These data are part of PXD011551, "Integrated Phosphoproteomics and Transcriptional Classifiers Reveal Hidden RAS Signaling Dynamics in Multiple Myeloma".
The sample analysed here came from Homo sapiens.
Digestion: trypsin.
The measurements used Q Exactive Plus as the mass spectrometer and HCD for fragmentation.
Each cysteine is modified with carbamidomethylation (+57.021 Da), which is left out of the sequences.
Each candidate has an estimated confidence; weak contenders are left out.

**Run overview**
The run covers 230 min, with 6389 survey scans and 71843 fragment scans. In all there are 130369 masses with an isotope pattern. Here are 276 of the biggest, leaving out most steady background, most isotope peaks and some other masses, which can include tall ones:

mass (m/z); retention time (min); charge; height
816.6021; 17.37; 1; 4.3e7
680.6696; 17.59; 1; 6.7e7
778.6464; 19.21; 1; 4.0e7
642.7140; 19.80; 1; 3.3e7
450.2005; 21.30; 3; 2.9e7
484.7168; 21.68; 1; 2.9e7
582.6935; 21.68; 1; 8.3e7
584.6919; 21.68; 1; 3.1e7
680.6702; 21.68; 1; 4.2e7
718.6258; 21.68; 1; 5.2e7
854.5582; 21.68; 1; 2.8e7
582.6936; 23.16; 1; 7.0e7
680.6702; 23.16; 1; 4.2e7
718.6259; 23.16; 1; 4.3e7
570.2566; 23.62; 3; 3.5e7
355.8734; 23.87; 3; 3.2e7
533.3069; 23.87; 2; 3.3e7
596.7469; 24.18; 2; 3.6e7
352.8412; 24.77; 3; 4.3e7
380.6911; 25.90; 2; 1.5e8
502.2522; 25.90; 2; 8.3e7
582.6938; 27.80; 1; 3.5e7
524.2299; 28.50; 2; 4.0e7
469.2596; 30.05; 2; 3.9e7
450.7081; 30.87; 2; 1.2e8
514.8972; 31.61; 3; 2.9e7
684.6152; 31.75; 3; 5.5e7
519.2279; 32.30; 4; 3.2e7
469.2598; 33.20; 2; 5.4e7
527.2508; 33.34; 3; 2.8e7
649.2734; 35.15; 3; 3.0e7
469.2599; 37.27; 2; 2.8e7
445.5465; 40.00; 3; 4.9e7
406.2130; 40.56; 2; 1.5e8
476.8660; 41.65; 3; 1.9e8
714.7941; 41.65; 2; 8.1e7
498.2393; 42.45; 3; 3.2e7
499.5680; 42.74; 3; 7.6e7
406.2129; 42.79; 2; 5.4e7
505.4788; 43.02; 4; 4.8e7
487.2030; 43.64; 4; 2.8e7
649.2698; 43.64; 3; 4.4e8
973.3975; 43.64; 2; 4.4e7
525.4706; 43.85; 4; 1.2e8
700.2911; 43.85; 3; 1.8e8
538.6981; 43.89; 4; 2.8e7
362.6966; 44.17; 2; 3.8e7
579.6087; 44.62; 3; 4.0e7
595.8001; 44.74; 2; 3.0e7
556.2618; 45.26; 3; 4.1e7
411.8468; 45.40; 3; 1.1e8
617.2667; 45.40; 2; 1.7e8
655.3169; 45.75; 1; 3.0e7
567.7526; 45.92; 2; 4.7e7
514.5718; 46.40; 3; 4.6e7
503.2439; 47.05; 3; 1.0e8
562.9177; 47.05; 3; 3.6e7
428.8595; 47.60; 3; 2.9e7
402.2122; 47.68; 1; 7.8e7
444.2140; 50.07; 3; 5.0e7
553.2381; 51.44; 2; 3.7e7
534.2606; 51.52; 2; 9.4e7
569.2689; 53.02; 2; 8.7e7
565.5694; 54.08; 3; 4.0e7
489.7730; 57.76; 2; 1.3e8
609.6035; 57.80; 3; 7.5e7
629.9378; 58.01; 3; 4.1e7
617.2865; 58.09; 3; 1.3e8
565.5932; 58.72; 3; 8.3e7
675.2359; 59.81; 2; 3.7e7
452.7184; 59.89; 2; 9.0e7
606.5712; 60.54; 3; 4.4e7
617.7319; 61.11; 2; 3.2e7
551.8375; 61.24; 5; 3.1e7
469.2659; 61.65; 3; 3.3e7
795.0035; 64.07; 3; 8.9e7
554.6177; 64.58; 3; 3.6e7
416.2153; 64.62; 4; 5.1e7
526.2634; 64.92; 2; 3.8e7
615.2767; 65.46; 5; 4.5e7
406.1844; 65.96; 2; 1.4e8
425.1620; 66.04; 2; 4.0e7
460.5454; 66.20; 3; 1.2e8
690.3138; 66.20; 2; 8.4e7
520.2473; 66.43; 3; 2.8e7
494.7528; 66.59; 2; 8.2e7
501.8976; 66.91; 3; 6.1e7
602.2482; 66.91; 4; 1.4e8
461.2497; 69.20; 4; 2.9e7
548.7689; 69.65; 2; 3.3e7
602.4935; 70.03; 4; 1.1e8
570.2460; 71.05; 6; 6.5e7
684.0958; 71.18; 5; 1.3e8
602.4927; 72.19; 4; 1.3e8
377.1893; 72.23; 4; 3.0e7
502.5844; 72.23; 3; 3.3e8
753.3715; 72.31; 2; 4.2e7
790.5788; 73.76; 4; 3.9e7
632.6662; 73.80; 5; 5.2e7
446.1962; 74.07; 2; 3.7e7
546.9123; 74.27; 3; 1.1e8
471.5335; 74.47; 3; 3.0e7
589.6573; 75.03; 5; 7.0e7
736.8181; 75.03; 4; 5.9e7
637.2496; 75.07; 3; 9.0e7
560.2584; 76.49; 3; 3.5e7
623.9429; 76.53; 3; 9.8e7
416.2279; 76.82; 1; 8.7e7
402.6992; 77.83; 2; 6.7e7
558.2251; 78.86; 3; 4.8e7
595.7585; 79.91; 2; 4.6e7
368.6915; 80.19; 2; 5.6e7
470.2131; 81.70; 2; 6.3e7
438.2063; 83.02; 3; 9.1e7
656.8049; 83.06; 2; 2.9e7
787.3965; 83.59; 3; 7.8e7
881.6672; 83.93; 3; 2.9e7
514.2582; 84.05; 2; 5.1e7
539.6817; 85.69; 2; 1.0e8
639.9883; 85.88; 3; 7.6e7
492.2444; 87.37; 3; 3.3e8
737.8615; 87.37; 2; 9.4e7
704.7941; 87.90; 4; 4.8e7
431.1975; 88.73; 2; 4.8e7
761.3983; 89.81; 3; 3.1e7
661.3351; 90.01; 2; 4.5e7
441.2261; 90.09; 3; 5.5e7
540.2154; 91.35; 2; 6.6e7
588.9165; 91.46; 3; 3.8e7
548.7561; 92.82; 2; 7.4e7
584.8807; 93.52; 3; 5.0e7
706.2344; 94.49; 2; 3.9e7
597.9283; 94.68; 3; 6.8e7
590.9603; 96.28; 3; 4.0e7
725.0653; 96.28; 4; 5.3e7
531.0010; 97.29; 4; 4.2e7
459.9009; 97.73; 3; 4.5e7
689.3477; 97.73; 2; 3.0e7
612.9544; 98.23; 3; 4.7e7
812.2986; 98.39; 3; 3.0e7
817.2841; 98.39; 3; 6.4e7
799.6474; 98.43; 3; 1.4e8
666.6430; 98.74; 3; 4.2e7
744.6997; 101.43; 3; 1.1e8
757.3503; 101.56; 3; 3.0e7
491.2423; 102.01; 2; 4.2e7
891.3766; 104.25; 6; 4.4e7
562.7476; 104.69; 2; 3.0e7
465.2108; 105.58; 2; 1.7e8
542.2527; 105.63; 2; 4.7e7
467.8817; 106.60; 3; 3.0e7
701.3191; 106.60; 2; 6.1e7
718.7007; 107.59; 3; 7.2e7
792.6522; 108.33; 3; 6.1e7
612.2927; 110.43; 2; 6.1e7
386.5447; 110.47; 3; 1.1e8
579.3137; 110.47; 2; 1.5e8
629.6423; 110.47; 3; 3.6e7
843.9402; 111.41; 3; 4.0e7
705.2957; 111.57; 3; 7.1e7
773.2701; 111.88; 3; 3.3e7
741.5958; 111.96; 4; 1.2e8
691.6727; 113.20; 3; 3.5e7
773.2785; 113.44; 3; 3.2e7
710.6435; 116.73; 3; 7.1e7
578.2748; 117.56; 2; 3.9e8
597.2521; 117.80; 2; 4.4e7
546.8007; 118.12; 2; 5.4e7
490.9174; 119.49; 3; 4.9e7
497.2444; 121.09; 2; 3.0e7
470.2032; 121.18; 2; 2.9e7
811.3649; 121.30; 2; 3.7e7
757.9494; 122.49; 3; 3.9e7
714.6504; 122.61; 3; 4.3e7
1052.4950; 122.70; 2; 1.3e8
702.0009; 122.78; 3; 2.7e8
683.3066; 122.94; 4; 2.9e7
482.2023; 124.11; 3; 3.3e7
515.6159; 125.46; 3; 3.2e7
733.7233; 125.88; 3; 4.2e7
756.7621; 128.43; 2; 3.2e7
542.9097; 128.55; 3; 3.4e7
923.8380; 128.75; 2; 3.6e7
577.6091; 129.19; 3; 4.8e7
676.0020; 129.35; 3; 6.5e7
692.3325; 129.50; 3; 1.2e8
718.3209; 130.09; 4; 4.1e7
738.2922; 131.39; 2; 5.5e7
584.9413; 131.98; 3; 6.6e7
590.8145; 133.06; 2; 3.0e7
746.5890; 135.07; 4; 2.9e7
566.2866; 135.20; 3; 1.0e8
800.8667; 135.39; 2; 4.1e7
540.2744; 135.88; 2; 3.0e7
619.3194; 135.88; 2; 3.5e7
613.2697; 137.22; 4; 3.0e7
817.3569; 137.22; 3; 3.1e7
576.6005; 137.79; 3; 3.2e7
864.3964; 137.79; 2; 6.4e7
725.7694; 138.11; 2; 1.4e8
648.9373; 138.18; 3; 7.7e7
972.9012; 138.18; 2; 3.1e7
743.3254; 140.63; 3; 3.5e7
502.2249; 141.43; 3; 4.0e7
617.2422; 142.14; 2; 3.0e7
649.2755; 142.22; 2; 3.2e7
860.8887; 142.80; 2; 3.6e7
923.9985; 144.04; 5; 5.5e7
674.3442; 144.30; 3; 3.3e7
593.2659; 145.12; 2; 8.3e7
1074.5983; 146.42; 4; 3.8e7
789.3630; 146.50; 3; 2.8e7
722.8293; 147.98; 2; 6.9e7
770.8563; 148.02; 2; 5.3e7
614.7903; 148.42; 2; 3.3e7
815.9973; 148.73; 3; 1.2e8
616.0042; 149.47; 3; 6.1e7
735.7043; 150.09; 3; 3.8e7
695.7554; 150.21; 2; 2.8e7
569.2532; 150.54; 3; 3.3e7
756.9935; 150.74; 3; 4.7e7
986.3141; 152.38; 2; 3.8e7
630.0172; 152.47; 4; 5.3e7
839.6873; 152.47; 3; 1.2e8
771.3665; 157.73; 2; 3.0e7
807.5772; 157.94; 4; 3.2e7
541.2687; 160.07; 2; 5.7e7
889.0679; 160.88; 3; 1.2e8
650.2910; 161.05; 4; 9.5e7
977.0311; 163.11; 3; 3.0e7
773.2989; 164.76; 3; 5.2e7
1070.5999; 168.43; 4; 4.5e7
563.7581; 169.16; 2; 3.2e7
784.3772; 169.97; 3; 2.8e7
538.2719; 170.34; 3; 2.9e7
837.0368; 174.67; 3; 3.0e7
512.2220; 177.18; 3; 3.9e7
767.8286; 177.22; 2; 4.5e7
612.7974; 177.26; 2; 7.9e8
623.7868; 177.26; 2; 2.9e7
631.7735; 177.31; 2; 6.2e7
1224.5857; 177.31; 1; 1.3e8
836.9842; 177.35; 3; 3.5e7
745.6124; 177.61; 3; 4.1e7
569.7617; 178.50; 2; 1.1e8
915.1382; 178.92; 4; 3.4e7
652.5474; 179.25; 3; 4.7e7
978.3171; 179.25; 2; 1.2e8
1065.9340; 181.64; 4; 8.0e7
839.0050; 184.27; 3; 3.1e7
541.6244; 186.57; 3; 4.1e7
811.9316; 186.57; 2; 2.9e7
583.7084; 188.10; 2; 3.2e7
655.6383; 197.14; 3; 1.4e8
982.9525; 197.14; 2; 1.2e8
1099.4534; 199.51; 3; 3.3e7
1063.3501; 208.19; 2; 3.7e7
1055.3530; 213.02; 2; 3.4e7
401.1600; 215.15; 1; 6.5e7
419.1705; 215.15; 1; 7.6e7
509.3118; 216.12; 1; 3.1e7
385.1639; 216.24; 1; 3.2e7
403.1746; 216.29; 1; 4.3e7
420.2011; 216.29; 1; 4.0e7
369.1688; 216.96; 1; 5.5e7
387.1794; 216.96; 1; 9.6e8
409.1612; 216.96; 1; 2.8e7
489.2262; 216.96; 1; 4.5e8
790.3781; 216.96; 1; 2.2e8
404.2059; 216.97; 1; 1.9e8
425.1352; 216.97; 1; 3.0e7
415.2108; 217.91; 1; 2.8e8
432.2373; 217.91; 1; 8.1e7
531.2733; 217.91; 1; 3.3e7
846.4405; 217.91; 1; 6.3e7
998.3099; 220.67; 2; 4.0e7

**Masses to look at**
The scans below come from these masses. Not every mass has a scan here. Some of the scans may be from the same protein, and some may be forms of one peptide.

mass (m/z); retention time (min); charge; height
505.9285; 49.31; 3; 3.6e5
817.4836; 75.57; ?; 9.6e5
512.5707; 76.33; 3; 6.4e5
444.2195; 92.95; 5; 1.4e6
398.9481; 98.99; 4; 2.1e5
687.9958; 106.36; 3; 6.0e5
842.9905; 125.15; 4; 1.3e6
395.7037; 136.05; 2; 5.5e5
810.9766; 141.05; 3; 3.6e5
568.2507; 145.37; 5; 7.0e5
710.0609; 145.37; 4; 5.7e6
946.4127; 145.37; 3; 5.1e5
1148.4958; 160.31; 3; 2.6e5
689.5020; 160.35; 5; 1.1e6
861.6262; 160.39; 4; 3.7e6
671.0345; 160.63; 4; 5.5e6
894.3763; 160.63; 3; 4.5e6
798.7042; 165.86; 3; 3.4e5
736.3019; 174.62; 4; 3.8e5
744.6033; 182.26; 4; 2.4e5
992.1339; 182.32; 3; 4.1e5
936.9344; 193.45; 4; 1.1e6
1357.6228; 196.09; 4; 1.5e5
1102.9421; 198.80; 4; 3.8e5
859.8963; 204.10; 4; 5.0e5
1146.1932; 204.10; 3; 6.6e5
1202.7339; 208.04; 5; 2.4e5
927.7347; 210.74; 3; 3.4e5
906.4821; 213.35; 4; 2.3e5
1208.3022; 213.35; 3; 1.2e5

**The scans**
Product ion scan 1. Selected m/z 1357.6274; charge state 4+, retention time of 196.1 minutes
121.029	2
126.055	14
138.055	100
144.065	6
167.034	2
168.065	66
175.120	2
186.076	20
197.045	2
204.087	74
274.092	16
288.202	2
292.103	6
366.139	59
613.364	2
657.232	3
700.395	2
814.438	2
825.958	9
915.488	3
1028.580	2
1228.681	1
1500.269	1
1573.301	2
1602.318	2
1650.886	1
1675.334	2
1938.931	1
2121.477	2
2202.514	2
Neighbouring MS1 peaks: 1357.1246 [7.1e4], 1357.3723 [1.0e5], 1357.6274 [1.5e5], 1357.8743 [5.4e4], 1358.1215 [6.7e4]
Ions assigned: 175.120 = y1, 288.202 = y2, 613.364 = y5, 700.395 = y6, 814.438 = y7, 915.488 = y8, 1028.580 = y9, 1228.681 = y11, 1650.886 = y15, 825.958 = y15^2, 138.055 = ox HexNAc fragment, 144.065 = ox HexNAc fragment, 168.065 = ox HexNAc-2H2O, 186.076 = ox HexNAc-H2O, 204.087 = ox HexNAc, 366.139 = ox HexHexNAc, 1500.269 = Y1^2, 1573.301 = Y1+Fuc^2
Plausible peptides: {"RSNYTPITNVPPEVTVLTNSPVELR with an N-glycan of about 2629 Da, composition not settled, taking the precursor as the M+2 isotope peak": 0.90}

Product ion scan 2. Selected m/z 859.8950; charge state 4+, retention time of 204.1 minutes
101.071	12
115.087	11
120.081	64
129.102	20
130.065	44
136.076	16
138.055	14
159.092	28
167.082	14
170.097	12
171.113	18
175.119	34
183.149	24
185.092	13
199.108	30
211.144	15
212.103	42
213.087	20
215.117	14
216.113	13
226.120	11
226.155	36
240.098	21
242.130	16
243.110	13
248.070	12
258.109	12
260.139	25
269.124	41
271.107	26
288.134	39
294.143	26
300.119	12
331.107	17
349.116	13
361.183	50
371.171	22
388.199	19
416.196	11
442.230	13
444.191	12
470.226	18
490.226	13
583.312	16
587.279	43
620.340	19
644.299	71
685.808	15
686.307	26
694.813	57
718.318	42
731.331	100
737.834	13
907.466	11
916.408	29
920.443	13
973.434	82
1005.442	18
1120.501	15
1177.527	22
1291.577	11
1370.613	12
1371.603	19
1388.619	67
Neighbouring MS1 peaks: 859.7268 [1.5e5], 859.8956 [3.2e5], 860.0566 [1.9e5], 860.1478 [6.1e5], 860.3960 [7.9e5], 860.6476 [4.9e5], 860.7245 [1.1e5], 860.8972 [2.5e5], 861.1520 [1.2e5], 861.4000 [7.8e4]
Ions assigned: 175.119 = y1, 361.183 = y3, 490.226 = y4, 587.279 = y5, 294.143 = y5^2, 644.299 = y6, 731.331 = y7, 916.408 = y9, 973.434 = y10, 1120.501 = y11, 1177.527 = y12, 1291.577 = y13, 1388.619 = y14, 694.813 = y14^2, 288.134 = b2, 1005.442 = b8, 737.834 = b13^2, 1370.613 = y14-H2O, 1371.603 = y14-NH3, 685.808 = y14-H2O^2, 907.466 = b8-H3PO4, 260.139 = a2, 171.113 = internal GL, 183.149 = internal PL-CO, 185.092 = internal DP-CO, 199.108 = internal TP, 211.144 = internal PL, 212.103 = internal PN, 213.087 = internal DP, 226.155 = internal PK, 243.110 = internal GGQ, 248.070 = internal SC, 269.124 = internal PNG, 300.119 = internal PDS, 331.107 = internal SCT-H2O, 349.116 = internal SCT, 416.196 = internal PNGF, 470.226 = internal PDSGL, 583.312 = internal PDSGLL, 718.318 = internal PKS(ph)PLD, 101.071 = immonium Q, 120.081 = immonium F, 159.092 = immonium W
Plausible peptides: {"WTPKS(ph)PLDPDSGLLSCTLPNGFGGQSGPEGER": 0.90}

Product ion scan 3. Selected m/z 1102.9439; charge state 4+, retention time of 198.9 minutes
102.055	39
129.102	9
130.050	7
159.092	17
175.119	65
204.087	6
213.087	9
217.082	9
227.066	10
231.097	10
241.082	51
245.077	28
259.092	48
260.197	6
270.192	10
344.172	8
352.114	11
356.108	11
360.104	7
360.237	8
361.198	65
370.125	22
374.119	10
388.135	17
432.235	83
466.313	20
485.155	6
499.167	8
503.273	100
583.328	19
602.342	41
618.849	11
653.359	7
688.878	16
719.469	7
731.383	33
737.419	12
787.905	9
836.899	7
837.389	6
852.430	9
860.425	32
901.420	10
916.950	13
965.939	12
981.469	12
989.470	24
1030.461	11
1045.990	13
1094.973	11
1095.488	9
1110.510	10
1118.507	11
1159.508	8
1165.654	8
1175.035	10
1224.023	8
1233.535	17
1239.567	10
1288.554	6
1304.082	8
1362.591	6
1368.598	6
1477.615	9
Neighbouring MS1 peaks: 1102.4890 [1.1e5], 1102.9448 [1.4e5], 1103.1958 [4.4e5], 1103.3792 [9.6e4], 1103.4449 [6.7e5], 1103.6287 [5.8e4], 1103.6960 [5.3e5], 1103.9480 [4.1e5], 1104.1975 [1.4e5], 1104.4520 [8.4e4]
Ions assigned: 175.119 = y1, 361.198 = y2, 432.235 = y3, 503.273 = y4, 602.342 = y5, 731.383 = y6, 860.425 = y7, 989.470 = y8, 1118.507 = y9, 1233.535 = y10, 1362.591 = y11, 1477.615 = y12, 270.192 = b2, 466.313 = b4, 719.469 = b6, 360.237 = b6^2, 1165.654 = b10, 583.328 = b10^2, 618.849 = b11^2, 344.172 = y2-NH3, 653.359 = b12-H3PO4^2, 688.878 = b13-H3PO4^2, 836.899 = b15-H3PO4^2, 901.420 = b16-H3PO4^2, 965.939 = b17-H3PO4^2, 1030.461 = b18-H3PO4^2, 1094.973 = b19-H3PO4^2, 1159.508 = b20-H3PO4^2, 1224.023 = b21-H3PO4^2, 1288.554 = b22-H3PO4^2, 217.082 = internal ED-CO, 227.066 = internal ED-H2O, 231.097 = internal EE-CO, 241.082 = internal EE-H2O, 245.077 = internal ED, 259.092 = internal EE, 356.108 = internal EED-H2O, 360.104 = internal DED, 370.125 = internal EEE-H2O, 374.119 = internal EED, 388.135 = internal EEE, 102.055 = immonium E, 159.092 = immonium W
Plausible peptides: {"RLPVPRPSFDAS(ph)AS(ph)EEEEEEEEEEDEDEEEEVAAWR": 0.99}

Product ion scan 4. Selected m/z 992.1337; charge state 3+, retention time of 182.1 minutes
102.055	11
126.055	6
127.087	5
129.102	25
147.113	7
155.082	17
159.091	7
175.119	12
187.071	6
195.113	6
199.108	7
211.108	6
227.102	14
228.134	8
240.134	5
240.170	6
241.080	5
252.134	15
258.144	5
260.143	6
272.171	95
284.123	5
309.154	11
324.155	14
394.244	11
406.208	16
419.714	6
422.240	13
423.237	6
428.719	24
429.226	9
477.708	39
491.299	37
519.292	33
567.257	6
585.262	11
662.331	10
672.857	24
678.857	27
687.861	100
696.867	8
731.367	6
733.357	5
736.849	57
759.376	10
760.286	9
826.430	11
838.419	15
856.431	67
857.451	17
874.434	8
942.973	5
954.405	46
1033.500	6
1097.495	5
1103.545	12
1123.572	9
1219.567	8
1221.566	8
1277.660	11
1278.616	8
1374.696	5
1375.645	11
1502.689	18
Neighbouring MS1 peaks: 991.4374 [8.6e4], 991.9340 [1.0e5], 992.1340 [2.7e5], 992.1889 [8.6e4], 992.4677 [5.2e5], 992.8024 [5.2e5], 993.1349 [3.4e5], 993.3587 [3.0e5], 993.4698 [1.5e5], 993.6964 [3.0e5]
Ions assigned: 175.119 = y1, 272.171 = y2, 954.405 = y8, 477.708 = y8^2, 1221.566 = y11, 1375.645 = y13, 736.849 = y14^2, 260.143 = b2, 731.367 = b6, 1033.500 = b10, 1219.567 = b11, 1502.689 = b14, 662.331 = y6-H3PO4, 759.376 = y7-H3PO4, 856.431 = y8-H3PO4, 428.719 = y8-H3PO4^2, 1277.660 = y13-H3PO4, 687.861 = y14-H3PO4^2, 127.087 = internal GP-CO, 155.082 = internal GP, 195.113 = internal PP, 199.108 = internal PE-CO, 227.102 = internal PE, 240.134 = internal KE-H2O, 252.134 = internal PPG, 258.144 = internal KE, 284.123 = internal GPE, 309.154 = internal PGPG, 324.155 = internal PEP, 406.208 = internal PPGPG, 422.240 = internal PGPGI, 519.292 = internal PPGPGI, 102.055 = immonium E, 159.091 = immonium W
Plausible peptides: {"MKETIQGTGSWGPEPPGPGIPPAYSS(ph)PR": 0.80, "MKETIQGTGSWGPEPPGPGIPPAYS(ph)SPR": 0.10}
Same sequence; the site is what is uncertain.

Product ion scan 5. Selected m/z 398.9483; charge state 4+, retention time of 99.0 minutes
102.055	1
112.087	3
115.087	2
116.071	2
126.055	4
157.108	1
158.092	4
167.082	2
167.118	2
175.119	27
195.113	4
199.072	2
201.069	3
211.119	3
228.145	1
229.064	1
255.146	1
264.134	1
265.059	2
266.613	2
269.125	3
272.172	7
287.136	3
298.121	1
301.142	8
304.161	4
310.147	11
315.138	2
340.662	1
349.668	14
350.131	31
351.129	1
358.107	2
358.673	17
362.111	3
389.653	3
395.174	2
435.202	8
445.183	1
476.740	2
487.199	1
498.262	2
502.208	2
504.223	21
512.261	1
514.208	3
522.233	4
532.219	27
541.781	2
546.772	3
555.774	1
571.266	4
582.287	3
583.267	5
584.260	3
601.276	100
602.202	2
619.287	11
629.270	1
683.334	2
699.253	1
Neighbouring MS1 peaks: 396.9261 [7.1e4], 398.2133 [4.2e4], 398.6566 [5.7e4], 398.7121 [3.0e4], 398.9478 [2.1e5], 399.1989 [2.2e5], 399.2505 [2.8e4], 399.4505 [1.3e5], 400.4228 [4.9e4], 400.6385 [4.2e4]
Ions assigned: 175.119 = y1, 272.172 = y2, 228.145 = b2, 157.108 = y1-H2O, 158.092 = y1-NH3, 255.146 = y2-NH3, 211.119 = b2-NH3, 476.740 = b8-H3PO4^2, 512.261 = b9-H3PO4^2, 555.774 = b10-H3PO4^2, 112.087 = immonium R-NH3
Plausible peptides: {"ARPWTRDS(ph)ASLPR": 0.60, "ARPWT(ph)RDSASLPR": 0.25}
Same sequence; the site is what is uncertain.

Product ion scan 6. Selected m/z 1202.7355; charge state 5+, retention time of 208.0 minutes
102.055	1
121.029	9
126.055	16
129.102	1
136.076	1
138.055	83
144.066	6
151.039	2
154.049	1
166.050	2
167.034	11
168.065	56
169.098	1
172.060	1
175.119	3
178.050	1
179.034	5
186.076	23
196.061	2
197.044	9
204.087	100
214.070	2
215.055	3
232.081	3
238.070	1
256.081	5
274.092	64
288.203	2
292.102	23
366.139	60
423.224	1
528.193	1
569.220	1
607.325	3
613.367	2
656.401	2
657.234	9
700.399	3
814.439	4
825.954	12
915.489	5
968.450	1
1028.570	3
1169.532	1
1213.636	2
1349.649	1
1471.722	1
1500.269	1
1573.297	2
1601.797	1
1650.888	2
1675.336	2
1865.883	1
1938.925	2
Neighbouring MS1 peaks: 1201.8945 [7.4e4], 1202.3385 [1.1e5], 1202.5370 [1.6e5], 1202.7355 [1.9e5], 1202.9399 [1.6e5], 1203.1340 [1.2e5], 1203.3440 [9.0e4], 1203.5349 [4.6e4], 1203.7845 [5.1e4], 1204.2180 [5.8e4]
Ions assigned: none
Plausible peptides: unknown

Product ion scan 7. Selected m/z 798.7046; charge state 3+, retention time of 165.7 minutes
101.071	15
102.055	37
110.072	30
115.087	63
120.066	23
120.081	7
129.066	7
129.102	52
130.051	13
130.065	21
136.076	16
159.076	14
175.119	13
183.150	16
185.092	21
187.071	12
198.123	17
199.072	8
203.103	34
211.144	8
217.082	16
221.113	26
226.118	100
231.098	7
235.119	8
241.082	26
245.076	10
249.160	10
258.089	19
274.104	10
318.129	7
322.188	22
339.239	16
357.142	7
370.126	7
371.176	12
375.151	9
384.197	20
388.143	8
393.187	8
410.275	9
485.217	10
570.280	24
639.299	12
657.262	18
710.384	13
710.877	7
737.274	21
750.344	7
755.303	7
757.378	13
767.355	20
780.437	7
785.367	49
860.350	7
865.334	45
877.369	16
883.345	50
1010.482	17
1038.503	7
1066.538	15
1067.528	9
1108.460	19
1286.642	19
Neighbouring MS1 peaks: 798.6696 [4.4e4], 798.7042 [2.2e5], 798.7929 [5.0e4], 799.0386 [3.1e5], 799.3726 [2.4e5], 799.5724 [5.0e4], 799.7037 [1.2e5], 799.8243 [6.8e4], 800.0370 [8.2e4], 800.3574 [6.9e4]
Ions assigned: 120.066 = y1, 221.113 = y2, 877.369 = y8, 1286.642 = y12, 883.345 = b7, 1108.460 = b9, 102.055 = y1-H2O, 203.103 = y2-H2O, 318.129 = y3-H2O, 375.151 = y4-H2O, 860.350 = y8-NH3, 384.197 = b4-H3PO4, 570.280 = b5-H3PO4, 737.274 = b6-H2O, 785.367 = b7-H3PO4, 865.334 = b7-H2O, 393.187 = b7-H3PO4^2, 1010.482 = b9-H3PO4, 710.384 = b13-H3PO4^2, 1038.503 = b19-H3PO4^2, 274.104 = internal GDT, 339.239 = internal PLK, 371.176 = internal PCL, 388.143 = internal NGDT, 410.275 = internal PLKA, 485.217 = internal PCLN, 657.262 = internal PCLNGD, 101.071 = immonium Q
Plausible peptides: {"TRGS(ph)WSQPQPLKAPCLNGDTT": 0.70, "T(ph)RGSWSQPQPLKAPCLNGDTT": 0.20}
Same sequence; the site is what is uncertain.

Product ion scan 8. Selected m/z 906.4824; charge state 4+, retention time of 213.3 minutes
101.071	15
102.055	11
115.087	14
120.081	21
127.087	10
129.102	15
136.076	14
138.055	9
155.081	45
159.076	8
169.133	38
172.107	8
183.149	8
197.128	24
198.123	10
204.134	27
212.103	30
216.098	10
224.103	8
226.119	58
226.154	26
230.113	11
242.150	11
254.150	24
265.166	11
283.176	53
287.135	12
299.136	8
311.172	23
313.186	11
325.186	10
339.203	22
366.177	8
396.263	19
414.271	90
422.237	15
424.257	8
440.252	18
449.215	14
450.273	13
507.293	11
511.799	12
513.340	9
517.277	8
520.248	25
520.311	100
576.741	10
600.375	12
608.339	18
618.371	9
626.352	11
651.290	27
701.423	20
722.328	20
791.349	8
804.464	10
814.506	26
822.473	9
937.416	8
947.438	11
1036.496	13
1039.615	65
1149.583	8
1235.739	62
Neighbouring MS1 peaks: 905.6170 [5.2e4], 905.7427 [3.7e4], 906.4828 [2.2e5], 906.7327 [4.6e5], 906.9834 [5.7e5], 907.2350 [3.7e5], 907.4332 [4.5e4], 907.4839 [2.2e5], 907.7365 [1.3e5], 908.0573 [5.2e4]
Ions assigned: 204.134 = y2, 414.271 = y4, 513.340 = y5, 600.375 = y6, 701.423 = y7, 814.506 = y8, 1039.615 = y10, 520.311 = y10^2, 1235.739 = y12, 618.371 = y12^2, 129.102 = y1-H2O, 396.263 = y4-H2O, 511.799 = y10-NH3^2, 155.081 = b2-H2O, 299.136 = b4-H2O, 212.103 = internal GPG, 226.119 = internal GPA, 242.150 = internal ALG, 254.150 = internal PGV, 287.135 = internal QSA, 311.172 = internal GPGV, 313.186 = internal AQL, 325.186 = internal VPQ, 339.203 = internal PQL, 422.237 = internal PVPQ, 440.252 = internal PQLT, 450.273 = internal PGVPV, 626.352 = internal PQLTSV, 101.071 = immonium Q
Plausible peptides: {"ATSGPAAMAS(ph)QVLTQSAQLALGPGVPVPQLTSVPLGK": 0.30, "AT(ph)SGPAAMASQVLTQSAQLALGPGVPVPQLTSVPLGK": 0.20, "ATS(ph)GPAAMASQVLTQSAQLALGPGVPVPQLTSVPLGK": 0.10}
Same sequence; the site is what is uncertain.

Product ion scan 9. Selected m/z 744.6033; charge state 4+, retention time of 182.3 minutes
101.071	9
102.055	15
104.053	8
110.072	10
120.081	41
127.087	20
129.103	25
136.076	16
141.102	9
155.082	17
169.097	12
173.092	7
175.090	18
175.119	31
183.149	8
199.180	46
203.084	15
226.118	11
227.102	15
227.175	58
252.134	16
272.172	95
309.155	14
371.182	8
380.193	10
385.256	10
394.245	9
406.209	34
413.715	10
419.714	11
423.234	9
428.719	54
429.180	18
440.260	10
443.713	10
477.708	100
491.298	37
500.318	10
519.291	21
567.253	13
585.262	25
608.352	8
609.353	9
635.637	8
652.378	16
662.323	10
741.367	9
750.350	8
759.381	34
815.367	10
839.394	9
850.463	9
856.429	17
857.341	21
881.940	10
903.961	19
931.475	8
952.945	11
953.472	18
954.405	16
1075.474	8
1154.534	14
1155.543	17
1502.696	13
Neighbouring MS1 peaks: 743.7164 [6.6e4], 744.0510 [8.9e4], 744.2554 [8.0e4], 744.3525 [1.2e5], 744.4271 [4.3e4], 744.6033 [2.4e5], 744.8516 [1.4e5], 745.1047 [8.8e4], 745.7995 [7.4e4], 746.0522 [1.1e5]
Ions assigned: none
Plausible peptides: no peptide assigned

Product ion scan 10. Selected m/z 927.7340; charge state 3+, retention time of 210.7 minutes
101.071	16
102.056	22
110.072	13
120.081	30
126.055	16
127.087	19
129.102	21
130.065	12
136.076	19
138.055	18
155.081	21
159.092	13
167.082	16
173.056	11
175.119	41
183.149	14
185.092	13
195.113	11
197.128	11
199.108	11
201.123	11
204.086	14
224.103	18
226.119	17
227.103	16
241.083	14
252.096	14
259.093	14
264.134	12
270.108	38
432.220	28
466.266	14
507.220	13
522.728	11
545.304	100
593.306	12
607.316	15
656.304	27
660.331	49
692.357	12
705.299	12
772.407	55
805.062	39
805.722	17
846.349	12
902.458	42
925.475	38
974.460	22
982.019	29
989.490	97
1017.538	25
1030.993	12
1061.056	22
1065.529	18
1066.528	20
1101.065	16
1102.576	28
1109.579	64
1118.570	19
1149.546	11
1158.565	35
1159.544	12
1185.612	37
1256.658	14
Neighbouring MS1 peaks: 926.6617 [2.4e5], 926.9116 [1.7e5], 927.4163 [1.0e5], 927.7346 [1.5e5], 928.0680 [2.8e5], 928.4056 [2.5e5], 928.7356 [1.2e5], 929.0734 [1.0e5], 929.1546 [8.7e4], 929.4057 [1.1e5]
Ions assigned: 175.119 = y1, 432.220 = y4, 545.304 = y5, 660.331 = y6, 902.458 = y8, 989.490 = y9, 1102.576 = y10, 173.056 = b2, 270.108 = b3, 1185.612 = y11-H3PO4, 593.306 = y11-H3PO4^2, 1256.658 = y12-H3PO4, 252.096 = b3-H2O, 507.220 = b6-H2O, 466.266 = internal PPSAL, 102.056 = immonium E
Plausible peptides: {"DGPPSALGS(ph)RES(ph)LAT(ph)LSELDLGAER": 0.35, "DGPPS(ph)ALGSRES(ph)LAT(ph)LSELDLGAER": 0.25, "DGPPS(ph)ALGS(ph)RESLAT(ph)LSELDLGAER": 0.20}
Same sequence; the site is what is uncertain.

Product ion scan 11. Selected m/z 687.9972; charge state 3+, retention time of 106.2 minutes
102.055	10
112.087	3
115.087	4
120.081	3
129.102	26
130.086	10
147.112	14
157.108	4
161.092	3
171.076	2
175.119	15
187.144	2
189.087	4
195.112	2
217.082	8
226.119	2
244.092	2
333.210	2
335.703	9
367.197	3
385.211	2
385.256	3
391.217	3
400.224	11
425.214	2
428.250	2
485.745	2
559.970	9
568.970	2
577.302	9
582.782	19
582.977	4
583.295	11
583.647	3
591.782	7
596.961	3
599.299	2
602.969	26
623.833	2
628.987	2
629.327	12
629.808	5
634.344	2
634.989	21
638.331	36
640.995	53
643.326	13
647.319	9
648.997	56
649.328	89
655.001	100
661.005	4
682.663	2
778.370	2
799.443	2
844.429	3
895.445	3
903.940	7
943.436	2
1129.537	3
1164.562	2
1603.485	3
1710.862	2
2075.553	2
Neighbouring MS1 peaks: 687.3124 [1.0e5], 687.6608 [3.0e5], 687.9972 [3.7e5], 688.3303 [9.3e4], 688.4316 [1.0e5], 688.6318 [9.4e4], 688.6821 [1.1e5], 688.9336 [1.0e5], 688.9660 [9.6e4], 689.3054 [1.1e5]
Ions assigned: 175.119 = y1, 385.256 = y3, 335.703 = y5^2, 799.443 = y6, 400.224 = y6^2, 559.970 = y13^3, 217.082 = b2, 157.108 = y1-H2O, 391.217 = y6-H2O^2, 623.833 = y10-H2O^2, 1164.562 = b10-H3PO4, 582.782 = b10-H3PO4^2, 189.087 = a2, 655.001 = precursor-H3PO4^3, 102.055 = immonium E, 112.087 = immonium R-NH3
Plausible peptides: {"SES(ph)WARPRPDEERPLR picked at isotope +1": 0.75, "S(ph)ESWARPRPDEERPLR picked at isotope +1": 0.05}
Same sequence; the site is what is uncertain.

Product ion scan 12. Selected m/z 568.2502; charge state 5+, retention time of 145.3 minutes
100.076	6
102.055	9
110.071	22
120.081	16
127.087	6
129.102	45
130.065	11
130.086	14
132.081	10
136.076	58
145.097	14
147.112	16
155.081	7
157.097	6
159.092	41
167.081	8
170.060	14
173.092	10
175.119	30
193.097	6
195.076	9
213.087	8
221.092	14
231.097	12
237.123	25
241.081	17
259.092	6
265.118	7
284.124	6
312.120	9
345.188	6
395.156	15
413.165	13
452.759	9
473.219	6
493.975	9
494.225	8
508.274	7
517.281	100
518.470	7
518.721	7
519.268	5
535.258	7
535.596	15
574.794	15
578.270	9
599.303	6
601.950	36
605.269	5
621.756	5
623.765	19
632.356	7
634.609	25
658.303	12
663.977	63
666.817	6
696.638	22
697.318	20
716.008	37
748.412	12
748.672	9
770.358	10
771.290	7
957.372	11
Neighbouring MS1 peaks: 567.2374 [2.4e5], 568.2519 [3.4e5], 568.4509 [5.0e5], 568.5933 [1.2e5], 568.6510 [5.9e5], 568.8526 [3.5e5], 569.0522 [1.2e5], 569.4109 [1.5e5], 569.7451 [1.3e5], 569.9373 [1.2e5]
Ions assigned: 175.119 = y1, 748.412 = y7, 452.759 = y8^2, 517.281 = y9^2, 345.188 = y9^3, 574.794 = y10^2, 634.609 = y16^3, 696.638 = y17^3, 748.672 = y19^3, 259.092 = b2, 508.274 = y9-H2O^2, 666.817 = y12-H3PO4^2, 241.081 = b2-H2O, 312.120 = b3-H2O, 413.165 = b4-H2O, 102.055 = a1, 231.097 = a2, 129.102 = internal GV-CO, 145.097 = internal AT-CO, 155.081 = internal AT-H2O, 157.097 = internal GV, 173.092 = internal AT, 193.097 = internal YG-CO, 221.092 = internal YG, 237.123 = internal TY-CO, 265.118 = internal TY, 120.081 = immonium F, 136.076 = immonium Y, 159.092 = immonium W
Plausible peptides: {"EEATYGVWAERDS(ph)DDERPSFGGKR": 0.45, "EEATY(ph)GVWAERDSDDERPSFGGKR": 0.25, "EEAT(ph)YGVWAERDSDDERPSFGGKR": 0.20}
Same sequence; the site is what is uncertain.

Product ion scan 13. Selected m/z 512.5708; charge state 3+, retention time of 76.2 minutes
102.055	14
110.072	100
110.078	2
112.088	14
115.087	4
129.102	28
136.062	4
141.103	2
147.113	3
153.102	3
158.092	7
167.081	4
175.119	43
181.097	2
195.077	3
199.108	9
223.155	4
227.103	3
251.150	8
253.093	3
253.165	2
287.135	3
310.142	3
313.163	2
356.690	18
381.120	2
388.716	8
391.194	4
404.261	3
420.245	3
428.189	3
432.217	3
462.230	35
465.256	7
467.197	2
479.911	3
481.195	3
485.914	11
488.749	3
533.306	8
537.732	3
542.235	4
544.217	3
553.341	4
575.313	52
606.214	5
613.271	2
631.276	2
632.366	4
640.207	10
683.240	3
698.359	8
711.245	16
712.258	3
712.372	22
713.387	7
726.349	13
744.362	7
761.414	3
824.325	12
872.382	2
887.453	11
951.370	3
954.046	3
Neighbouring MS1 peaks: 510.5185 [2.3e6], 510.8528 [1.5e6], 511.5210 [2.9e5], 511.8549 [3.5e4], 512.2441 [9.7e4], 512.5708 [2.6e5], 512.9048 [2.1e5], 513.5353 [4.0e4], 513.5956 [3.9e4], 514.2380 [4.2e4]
Ions assigned: 175.119 = y1, 391.194 = y3, 462.230 = y4, 575.313 = y5, 712.372 = y6, 356.690 = y6^2, 640.207 = b5, 711.245 = b6, 824.325 = b7, 481.195 = b8^2, 158.092 = y1-NH3, 287.135 = y2-NH3, 313.163 = b3-H3PO4, 428.189 = b4-H3PO4, 542.235 = b5-H3PO4, 613.271 = b6-H3PO4, 726.349 = b7-H3PO4, 488.749 = b9-H3PO4^2, 479.911 = precursor-H3PO4^3, 223.155 = internal LH-CO, 251.150 = internal LH, 102.055 = immonium E, 110.072 = immonium H, 112.088 = immonium R-NH3
Plausible peptides: {"SRS(ph)DNALHLASER": 0.65, "S(ph)RSDNALHLASER": 0.35}
Same sequence; the site is what is uncertain.

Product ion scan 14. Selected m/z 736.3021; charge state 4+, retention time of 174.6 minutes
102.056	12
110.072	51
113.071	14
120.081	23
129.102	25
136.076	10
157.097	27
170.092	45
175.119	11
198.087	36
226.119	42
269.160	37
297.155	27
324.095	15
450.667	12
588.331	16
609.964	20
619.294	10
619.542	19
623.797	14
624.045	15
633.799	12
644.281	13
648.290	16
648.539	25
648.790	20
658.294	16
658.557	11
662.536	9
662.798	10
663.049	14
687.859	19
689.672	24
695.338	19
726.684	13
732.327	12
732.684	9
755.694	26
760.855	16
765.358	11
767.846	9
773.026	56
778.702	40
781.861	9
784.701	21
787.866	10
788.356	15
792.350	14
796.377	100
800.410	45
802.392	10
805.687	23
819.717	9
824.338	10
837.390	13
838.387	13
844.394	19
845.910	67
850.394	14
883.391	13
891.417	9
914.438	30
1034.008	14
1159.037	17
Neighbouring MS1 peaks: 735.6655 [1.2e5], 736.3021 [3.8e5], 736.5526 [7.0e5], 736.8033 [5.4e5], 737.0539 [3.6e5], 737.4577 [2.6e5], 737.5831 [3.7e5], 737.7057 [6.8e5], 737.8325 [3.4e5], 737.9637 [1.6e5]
Ions assigned: 588.331 = y5, 800.410 = y7, 695.338 = y12^2, 760.855 = y13^2, 796.377 = y14^2, 845.910 = y15^2, 914.438 = y16^2, 609.964 = y16^3, 157.097 = b2, 324.095 = b3, 787.866 = y14-NH3^2, 837.390 = y15-NH3^2, 1034.008 = y19-H3PO4^2, 226.119 = b3-H3PO4, 297.155 = b4-H3PO4, 129.102 = a2, 102.056 = immonium E, 110.072 = immonium H, 120.081 = immonium F
Plausible peptides: {"VGS(ph)ASS(ph)EGS(ph)IHVAMGNFRDPDRMPGK": 0.40, "VGS(ph)AS(ph)SEGS(ph)IHVAMGNFRDPDRMPGK": 0.35, "VGS(ph)AS(ph)S(ph)EGSIHVAMGNFRDPDRMPGK": 0.10}
Same sequence; the site is what is uncertain.

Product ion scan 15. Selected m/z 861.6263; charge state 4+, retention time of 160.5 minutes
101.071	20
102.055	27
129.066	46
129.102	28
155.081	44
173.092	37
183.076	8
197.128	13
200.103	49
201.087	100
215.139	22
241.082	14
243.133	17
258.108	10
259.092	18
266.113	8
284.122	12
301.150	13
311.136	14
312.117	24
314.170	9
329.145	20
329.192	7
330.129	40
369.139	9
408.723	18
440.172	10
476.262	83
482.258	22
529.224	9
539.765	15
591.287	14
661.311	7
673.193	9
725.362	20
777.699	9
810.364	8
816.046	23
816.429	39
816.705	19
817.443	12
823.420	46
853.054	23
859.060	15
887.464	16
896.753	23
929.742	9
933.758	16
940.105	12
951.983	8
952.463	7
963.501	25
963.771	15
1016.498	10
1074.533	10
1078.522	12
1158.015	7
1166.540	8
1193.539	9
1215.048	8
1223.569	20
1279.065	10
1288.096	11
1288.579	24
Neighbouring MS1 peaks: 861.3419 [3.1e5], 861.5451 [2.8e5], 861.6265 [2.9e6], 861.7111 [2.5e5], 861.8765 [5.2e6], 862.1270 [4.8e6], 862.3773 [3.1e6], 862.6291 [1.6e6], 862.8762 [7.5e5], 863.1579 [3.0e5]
Ions assigned: 329.192 = y3, 476.262 = y4, 591.287 = y5, 816.429 = y7, 408.723 = y7^2, 963.501 = y8, 482.258 = y8^2, 1078.522 = y9, 539.765 = y9^2, 1193.539 = y10, 661.311 = y11^2, 725.362 = y12^2, 823.420 = y14^2, 887.464 = y15^2, 951.983 = y16^2, 1016.498 = y17^2, 1215.048 = y20^2, 810.364 = y20^3, 129.066 = b2, 200.103 = b3, 329.145 = b4, 529.224 = b6, 1223.569 = y21-H3PO4^2, 1288.096 = y22-H3PO4^2, 311.136 = b4-H2O, 440.172 = b5-H2O, 101.071 = a2, 301.150 = a4, 155.081 = internal GP, 173.092 = internal AE-CO, 183.076 = internal AE-H2O, 197.128 = internal PV, 201.087 = internal AE, 215.139 = internal EL-CO, 241.082 = internal EE-H2O, 243.133 = internal EL, 259.092 = internal EE, 312.117 = internal AEE-H2O, 314.170 = internal AEL, 330.129 = internal AEE, 102.055 = immonium E
Plausible peptides: {"GAAEEAELEDS(ph)DDEEKPVKQDDFPKDFGPR": 0.99}

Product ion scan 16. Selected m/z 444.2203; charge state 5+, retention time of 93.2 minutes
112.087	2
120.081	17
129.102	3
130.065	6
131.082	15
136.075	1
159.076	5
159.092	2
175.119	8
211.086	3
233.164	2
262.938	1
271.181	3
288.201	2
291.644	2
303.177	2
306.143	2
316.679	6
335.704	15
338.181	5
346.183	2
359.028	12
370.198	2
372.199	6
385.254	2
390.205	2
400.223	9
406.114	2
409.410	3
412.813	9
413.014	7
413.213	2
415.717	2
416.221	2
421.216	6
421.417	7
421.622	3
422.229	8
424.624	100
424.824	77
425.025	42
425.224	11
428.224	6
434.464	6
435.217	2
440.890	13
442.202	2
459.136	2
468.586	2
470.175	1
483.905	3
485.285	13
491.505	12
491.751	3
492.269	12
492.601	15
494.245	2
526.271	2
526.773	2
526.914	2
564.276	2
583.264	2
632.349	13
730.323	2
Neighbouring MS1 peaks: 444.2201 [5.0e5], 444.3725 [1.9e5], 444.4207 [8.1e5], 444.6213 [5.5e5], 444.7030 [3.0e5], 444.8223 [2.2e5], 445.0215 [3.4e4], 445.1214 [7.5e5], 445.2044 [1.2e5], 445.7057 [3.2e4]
Ions assigned: 175.119 = y1, 288.201 = y2, 385.254 = y3, 271.181 = y4^2, 335.704 = y5^2, 400.223 = y6^2, 422.229 = y10^3, 442.202 = b4-H3PO4, 424.624 = precursor-H3PO4^5, 112.087 = immonium R-NH3, 159.092 = immonium W, 424.824 = precursor-H3PO4^5 isotope, 425.025 = precursor-H3PO4^5 2nd isotope, 425.224 = precursor-H3PO4^5 3rd isotope
Plausible peptides: {"RS(ph)ESWARPRPDEERPLR": 0.55, "RSES(ph)WARPRPDEERPLR": 0.45}
Same sequence; the site is what is uncertain.

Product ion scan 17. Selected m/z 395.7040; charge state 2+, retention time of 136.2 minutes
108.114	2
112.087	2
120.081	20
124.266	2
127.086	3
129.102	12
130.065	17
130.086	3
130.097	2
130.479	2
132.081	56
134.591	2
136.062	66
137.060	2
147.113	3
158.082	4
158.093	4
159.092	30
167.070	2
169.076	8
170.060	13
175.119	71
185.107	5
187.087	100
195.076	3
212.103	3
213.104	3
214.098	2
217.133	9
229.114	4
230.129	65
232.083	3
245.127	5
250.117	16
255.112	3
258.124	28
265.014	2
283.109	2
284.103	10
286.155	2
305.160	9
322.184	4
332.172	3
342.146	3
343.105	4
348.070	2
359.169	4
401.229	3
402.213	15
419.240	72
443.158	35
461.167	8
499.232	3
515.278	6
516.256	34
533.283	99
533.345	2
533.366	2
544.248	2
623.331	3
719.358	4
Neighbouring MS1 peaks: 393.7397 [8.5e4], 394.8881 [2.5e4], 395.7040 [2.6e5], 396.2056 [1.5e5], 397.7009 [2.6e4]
Ions assigned: none
Plausible peptides: no peptide assigned

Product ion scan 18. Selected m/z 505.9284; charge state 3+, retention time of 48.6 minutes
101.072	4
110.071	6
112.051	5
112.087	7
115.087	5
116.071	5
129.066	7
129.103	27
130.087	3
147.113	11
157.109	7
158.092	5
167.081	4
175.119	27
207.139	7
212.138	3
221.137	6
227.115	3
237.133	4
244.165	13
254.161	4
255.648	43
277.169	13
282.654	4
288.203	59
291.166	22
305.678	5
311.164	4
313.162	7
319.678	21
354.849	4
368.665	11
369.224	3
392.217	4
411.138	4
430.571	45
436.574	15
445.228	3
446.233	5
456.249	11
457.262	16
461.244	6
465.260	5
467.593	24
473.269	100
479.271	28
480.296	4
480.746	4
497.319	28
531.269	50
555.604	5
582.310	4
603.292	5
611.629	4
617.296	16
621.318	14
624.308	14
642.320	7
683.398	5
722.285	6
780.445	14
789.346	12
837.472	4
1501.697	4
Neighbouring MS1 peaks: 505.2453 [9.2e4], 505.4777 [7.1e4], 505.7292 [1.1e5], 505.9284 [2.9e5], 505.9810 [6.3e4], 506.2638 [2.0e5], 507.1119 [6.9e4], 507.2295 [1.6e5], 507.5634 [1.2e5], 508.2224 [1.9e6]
Ions assigned: 147.113 = y1, 244.165 = y2, 497.319 = y4, 683.398 = y5, 780.445 = y6, 837.472 = y7, 157.109 = b2^2, 221.137 = b3^2, 368.665 = b6^2, 129.103 = y1-H2O, 130.087 = y1-NH3, 480.296 = y4-NH3, 255.648 = b4-H3PO4^2, 291.166 = b5-H3PO4^2, 319.678 = b6-H3PO4^2, 461.244 = b8-H3PO4^2, 473.269 = precursor-H3PO4^3, 101.072 = immonium Q, 112.087 = immonium R-NH3
Plausible peptides: {"RRQS(ph)AGPWPRPK": 0.99}

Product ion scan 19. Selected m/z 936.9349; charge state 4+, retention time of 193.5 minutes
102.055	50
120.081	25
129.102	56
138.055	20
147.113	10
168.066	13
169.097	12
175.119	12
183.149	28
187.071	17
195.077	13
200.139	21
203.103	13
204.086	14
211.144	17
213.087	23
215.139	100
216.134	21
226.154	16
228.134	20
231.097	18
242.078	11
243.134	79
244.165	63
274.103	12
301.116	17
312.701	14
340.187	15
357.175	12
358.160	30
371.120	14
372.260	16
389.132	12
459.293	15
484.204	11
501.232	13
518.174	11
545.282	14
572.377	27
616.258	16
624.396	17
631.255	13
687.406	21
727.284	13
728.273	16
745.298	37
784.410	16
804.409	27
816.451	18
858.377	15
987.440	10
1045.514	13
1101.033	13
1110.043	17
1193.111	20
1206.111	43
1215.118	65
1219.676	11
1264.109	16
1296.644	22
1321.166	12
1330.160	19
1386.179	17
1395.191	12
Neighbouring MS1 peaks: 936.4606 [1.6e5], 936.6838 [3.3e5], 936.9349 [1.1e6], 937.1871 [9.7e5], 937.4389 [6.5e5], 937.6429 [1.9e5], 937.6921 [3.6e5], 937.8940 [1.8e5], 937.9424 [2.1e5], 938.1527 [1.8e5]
Ions assigned: 147.113 = y1, 244.165 = y2, 372.260 = y3, 459.293 = y4, 572.377 = y5, 687.406 = y6, 816.451 = y7, 1264.109 = y21^2, 243.134 = b2, 358.160 = b3, 631.255 = b6, 745.298 = b7, 858.377 = b8, 987.440 = b9, 129.102 = y1-H2O, 226.154 = y2-H2O, 1045.514 = y18-H3PO4^2, 1110.043 = y19-H3PO4^2, 1215.118 = y21-H3PO4^2, 1330.160 = y23-H3PO4^2, 484.204 = b5-H2O, 727.284 = b7-H2O, 728.273 = b7-NH3, 215.139 = a2, 183.149 = internal PL-CO, 187.071 = internal GE, 200.139 = internal NL-CO, 203.103 = internal ET-CO, 211.144 = internal PL, 213.087 = internal ET-H2O, 216.134 = internal SK, 228.134 = internal NL, 231.097 = internal ET, 274.103 = internal SGE, 301.116 = internal GEN, 340.187 = internal EPL, 357.175 = internal ENL, 389.132 = internal EDSG, 102.055 = immonium E, 120.081 = immonium F
Plausible peptides: {"IEDSGENLETEPLESQDRELLDTS(ph)FEDLSKPK picked at isotope +1": 0.35, "IEDSGENLETEPLES(ph)QDRELLDTSFEDLSKPK picked at isotope +1": 0.35, "IEDSGENLETEPLESQDRELLDT(ph)SFEDLSKPK picked at isotope +1": 0.30}
Same sequence; the site is what is uncertain.

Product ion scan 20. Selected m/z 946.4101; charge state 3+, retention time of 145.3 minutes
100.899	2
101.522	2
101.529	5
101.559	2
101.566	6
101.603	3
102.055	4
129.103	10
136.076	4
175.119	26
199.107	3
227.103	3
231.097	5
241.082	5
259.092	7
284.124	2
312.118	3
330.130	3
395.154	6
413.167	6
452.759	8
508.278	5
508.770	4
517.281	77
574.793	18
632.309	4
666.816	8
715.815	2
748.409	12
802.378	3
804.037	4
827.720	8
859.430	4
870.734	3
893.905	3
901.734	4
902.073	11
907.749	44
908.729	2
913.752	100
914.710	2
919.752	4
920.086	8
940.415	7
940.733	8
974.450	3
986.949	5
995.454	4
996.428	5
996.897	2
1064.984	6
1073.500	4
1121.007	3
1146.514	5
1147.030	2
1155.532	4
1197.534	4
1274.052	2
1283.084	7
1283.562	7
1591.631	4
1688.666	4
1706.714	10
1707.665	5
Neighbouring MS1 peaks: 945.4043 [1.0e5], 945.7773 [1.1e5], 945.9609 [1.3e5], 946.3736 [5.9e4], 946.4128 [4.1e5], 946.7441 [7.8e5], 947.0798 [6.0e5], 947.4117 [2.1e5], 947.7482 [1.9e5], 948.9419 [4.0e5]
Ions assigned: 175.119 = y1, 748.409 = y7, 452.759 = y8^2, 517.281 = y9^2, 574.793 = y10^2, 632.309 = y11^2, 259.092 = b2, 330.130 = b3, 508.278 = y9-H2O^2, 508.770 = y9-NH3^2, 666.816 = y12-H3PO4^2, 802.378 = y14-H3PO4^2, 995.454 = y17-H3PO4^2, 1073.500 = y19-H3PO4^2, 241.082 = b2-H2O, 312.118 = b3-H2O, 413.167 = b4-H2O, 996.428 = b17-H3PO4^2, 102.055 = a1, 231.097 = a2, 913.752 = precursor-H3PO4^3, 940.415 = precursor-H2O^3, 940.733 = precursor-NH3^3, 136.076 = immonium Y
Plausible peptides: {"EEATYGVWAERDS(ph)DDERPSFGGKR": 0.99}

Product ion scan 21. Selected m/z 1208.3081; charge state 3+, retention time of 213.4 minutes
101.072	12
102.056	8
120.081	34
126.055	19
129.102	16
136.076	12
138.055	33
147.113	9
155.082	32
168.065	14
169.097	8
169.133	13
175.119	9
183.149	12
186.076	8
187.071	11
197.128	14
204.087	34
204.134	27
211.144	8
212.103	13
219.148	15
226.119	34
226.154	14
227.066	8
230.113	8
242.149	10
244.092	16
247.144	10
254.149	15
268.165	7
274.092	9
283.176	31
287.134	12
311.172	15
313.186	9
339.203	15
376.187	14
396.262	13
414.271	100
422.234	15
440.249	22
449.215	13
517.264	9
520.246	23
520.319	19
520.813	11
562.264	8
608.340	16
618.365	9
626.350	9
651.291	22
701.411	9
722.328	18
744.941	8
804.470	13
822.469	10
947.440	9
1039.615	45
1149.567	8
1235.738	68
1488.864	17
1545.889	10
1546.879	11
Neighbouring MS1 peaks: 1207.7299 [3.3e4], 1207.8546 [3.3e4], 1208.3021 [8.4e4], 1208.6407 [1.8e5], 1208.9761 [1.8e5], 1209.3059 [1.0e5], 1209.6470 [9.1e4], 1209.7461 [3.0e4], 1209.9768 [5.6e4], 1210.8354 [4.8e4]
Ions assigned: 147.113 = y1, 204.134 = y2, 414.271 = y4, 701.411 = y7, 1039.615 = y10, 520.319 = y10^2, 1235.738 = y12, 618.365 = y12^2, 1488.864 = y15, 744.941 = y15^2, 1545.889 = y16, 129.102 = y1-H2O, 396.262 = y4-H2O, 155.082 = b2-H2O, 212.103 = internal GPG, 226.119 = internal GPA, 242.149 = internal ALG, 254.149 = internal PGV, 268.165 = internal LGP, 287.134 = internal QSA, 311.172 = internal GPGV, 313.186 = internal AQL, 339.203 = internal PQL, 440.249 = internal PQLT, 626.350 = internal PQLTSV, 101.072 = immonium Q, 1546.879 = y16 isotope
Plausible peptides: {"ATSGPAAMAS(ph)QVLTQSAQLALGPGVPVPQLTSVPLGK": 0.25, "ATSGPAAMASQVLTQS(ph)AQLALGPGVPVPQLTSVPLGK": 0.10, "ATSGPAAMASQVLT(ph)QSAQLALGPGVPVPQLTSVPLGK": 0.10, "ATS(ph)GPAAMASQVLTQSAQLALGPGVPVPQLTSVPLGK": 0.10}
Same sequence; the site is what is uncertain.

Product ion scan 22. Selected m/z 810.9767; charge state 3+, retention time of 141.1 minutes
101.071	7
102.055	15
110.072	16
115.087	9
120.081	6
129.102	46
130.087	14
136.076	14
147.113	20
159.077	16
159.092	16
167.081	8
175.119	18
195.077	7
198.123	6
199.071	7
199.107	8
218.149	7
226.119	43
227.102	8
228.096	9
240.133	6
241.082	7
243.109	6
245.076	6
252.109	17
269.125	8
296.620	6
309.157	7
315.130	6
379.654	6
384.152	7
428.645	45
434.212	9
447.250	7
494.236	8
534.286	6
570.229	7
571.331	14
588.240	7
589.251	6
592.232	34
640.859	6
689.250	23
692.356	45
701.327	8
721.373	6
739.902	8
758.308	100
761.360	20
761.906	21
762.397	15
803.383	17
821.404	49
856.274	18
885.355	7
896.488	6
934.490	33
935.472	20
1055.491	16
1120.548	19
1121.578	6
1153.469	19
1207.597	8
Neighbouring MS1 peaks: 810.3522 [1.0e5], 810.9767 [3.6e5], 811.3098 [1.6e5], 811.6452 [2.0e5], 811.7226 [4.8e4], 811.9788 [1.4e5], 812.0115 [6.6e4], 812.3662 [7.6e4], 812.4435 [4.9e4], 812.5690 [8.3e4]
Ions assigned: 175.119 = y1, 592.232 = y4, 296.620 = y4^2, 856.274 = y6, 428.645 = y6^2, 252.109 = b2, 315.130 = b5^2, 885.355 = b7, 758.308 = y6-H3PO4, 379.654 = y6-H3PO4^2, 434.212 = b4-H3PO4, 1153.469 = b11-H3PO4, 243.109 = internal QGG, 101.071 = immonium Q, 110.072 = immonium H
Plausible peptides: {"NHLS(ph)PQQGGAT(ph)PQVPS(ph)PCCR": 0.80}

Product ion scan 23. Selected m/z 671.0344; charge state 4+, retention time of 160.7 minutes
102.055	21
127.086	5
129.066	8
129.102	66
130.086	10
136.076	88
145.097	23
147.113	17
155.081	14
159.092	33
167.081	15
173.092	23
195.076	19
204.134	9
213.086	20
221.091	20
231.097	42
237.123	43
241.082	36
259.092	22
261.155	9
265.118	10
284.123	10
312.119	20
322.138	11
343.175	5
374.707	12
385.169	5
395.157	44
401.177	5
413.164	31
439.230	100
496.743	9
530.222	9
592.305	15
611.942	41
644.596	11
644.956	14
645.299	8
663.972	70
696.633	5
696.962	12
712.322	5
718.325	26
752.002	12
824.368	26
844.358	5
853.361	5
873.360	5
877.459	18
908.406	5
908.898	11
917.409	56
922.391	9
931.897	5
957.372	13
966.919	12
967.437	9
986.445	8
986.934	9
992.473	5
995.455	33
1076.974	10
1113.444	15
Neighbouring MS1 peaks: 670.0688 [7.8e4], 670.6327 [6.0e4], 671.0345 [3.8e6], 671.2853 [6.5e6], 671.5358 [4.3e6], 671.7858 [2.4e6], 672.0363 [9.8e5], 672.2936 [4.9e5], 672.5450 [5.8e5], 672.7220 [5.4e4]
Against scan 20, the neutral mass is about 156.10 Da lighter. Recurring here: scan 20's b2. Moved by the same mass, divided by the ion's charge: scan 20's y7 to 592.305 (y6 here), y8^2 to 374.707 (y7^2 here), y9^2 to 439.230 (y8^2 here), y10^2 to 496.743 (y9^2 here).
Ions assigned: 147.113 = y1, 204.134 = y2, 261.155 = y3, 592.305 = y6, 374.707 = y7^2, 877.459 = y8, 439.230 = y8^2, 992.473 = y9, 496.743 = y9^2, 873.360 = y15^2, 644.596 = y16^3, 696.633 = y18^3, 259.092 = b2, 129.102 = y1-H2O, 130.086 = y1-NH3, 824.368 = y15-H3PO4^2, 917.409 = y16-H3PO4^2, 995.455 = y18-H3PO4^2, 1076.974 = y19-H3PO4^2, 241.082 = b2-H2O, 312.119 = b3-H2O, 413.164 = b4-H2O, 102.055 = a1, 231.097 = a2, 145.097 = internal AT-CO, 155.081 = internal AT-H2O, 173.092 = internal AT, 221.091 = internal YG, 237.123 = internal TY-CO, 265.118 = internal TY, 322.138 = internal TYG, 343.175 = internal GVW, 401.177 = internal ERD, 136.076 = immonium Y, 159.092 = immonium W, 696.962 = y18^3 isotope
Plausible peptides: {"EEATYGVWAERDS(ph)DDERPSFGGK": 0.99}

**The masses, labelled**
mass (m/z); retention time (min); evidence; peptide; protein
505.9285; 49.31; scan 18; RRQS(ph)AGPWPRPK; RASAL3
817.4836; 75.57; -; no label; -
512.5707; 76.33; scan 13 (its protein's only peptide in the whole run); SRS(ph)DNALHLASER (site uncertain); PRICKLE2 (rests on one peptide)
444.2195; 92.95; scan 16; RS(ph)ESWARPRPDEERPLR (site uncertain); RASAL3
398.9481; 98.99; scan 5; ARPWTRDS(ph)ASLPR (site uncertain); RASAL3
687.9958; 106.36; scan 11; SES(ph)WARPRPDEERPLR picked at isotope +1 (uncertain); RASAL3, if the peptide is right
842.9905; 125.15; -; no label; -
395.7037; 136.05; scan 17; no label; -
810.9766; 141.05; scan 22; NHLS(ph)PQQGGAT(ph)PQVPS(ph)PCCR (uncertain); SENP3, if the peptide is right
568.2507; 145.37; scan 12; EEATYGVWAERDS(ph)DDERPSFGGKR (site uncertain); TFIP11
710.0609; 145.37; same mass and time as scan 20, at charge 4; EEATYGVWAERDS(ph)DDERPSFGGKR; TFIP11
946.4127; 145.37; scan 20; EEATYGVWAERDS(ph)DDERPSFGGKR; TFIP11
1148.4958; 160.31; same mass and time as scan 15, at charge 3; GAAEEAELEDS(ph)DDEEKPVKQDDFPKDFGPR; TFIP11
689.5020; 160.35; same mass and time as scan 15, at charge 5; GAAEEAELEDS(ph)DDEEKPVKQDDFPKDFGPR; TFIP11
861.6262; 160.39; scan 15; GAAEEAELEDS(ph)DDEEKPVKQDDFPKDFGPR; TFIP11
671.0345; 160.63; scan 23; EEATYGVWAERDS(ph)DDERPSFGGK; TFIP11
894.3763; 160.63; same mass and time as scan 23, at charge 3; EEATYGVWAERDS(ph)DDERPSFGGK; TFIP11
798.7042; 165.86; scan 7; TRGS(ph)WSQPQPLKAPCLNGDTT (site uncertain); RASAL3
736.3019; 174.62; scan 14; VGS(ph)ASS(ph)EGS(ph)IHVAMGNFRDPDRMPGK (site uncertain); RASAL3
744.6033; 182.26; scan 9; no label; -
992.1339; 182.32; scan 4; MKETIQGTGSWGPEPPGPGIPPAYSS(ph)PR (site uncertain); SENP3
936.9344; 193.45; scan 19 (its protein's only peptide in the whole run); IEDSGENLETEPLESQDRELLDTS(ph)FEDLSKPK picked at isotope +1 (site uncertain); RPP38 (rests on one peptide)
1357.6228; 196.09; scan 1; RSNYTPITNVPPEVTVLTNSPVELR, glycosylated (about 2629 Da of glycan, composition uncertain), taking the precursor as the M+2 isotope peak; HLA-DRA
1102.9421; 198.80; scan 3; RLPVPRPSFDAS(ph)AS(ph)EEEEEEEEEEDEDEEEEVAAWR; SENP3
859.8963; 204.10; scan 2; WTPKS(ph)PLDPDSGLLSCTLPNGFGGQSGPEGER; SENP3
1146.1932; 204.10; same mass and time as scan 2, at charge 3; WTPKS(ph)PLDPDSGLLSCTLPNGFGGQSGPEGER; SENP3
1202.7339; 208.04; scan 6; no label; -
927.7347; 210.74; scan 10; DGPPSALGS(ph)RES(ph)LAT(ph)LSELDLGAER (only a guess); RASAL3, if the peptide is right
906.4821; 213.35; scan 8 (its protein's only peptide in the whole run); ATSGPAAMAS(ph)QVLTQSAQLALGPGVPVPQLTSVPLGK (only a guess); GMEB2, if the peptide is right (rests on one peptide)
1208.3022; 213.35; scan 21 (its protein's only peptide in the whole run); ATSGPAAMAS(ph)QVLTQSAQLALGPGVPVPQLTSVPLGK (only a guess); GMEB2, if the peptide is right (rests on one peptide)

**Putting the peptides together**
- Scans 2, 3 and 4: 3 peptides of Sentrin-specific protease 3 (SENP3, Q9H4L4). These scans cover residues 1-28, 62-97 and 228-259 of its 574 residues. Scan 22 may belong here too.
- Scans 5, 7, 14, 16 and 18: 5 peptides of RAS protein activator like-3 (RASAL3, Q86YV0). These scans cover residues 162-187, 793-809, 828-839, 850-862 and 991-1011 of its 1011 residues. Scans 10 and 11 may belong here too.
- Scans 12, 15, 20 and 23: 3 peptides of Tuftelin-interacting protein 11 (TFIP11, Q9UBB9). These scans cover residues 47-70 and 88-117 of its 837 residues.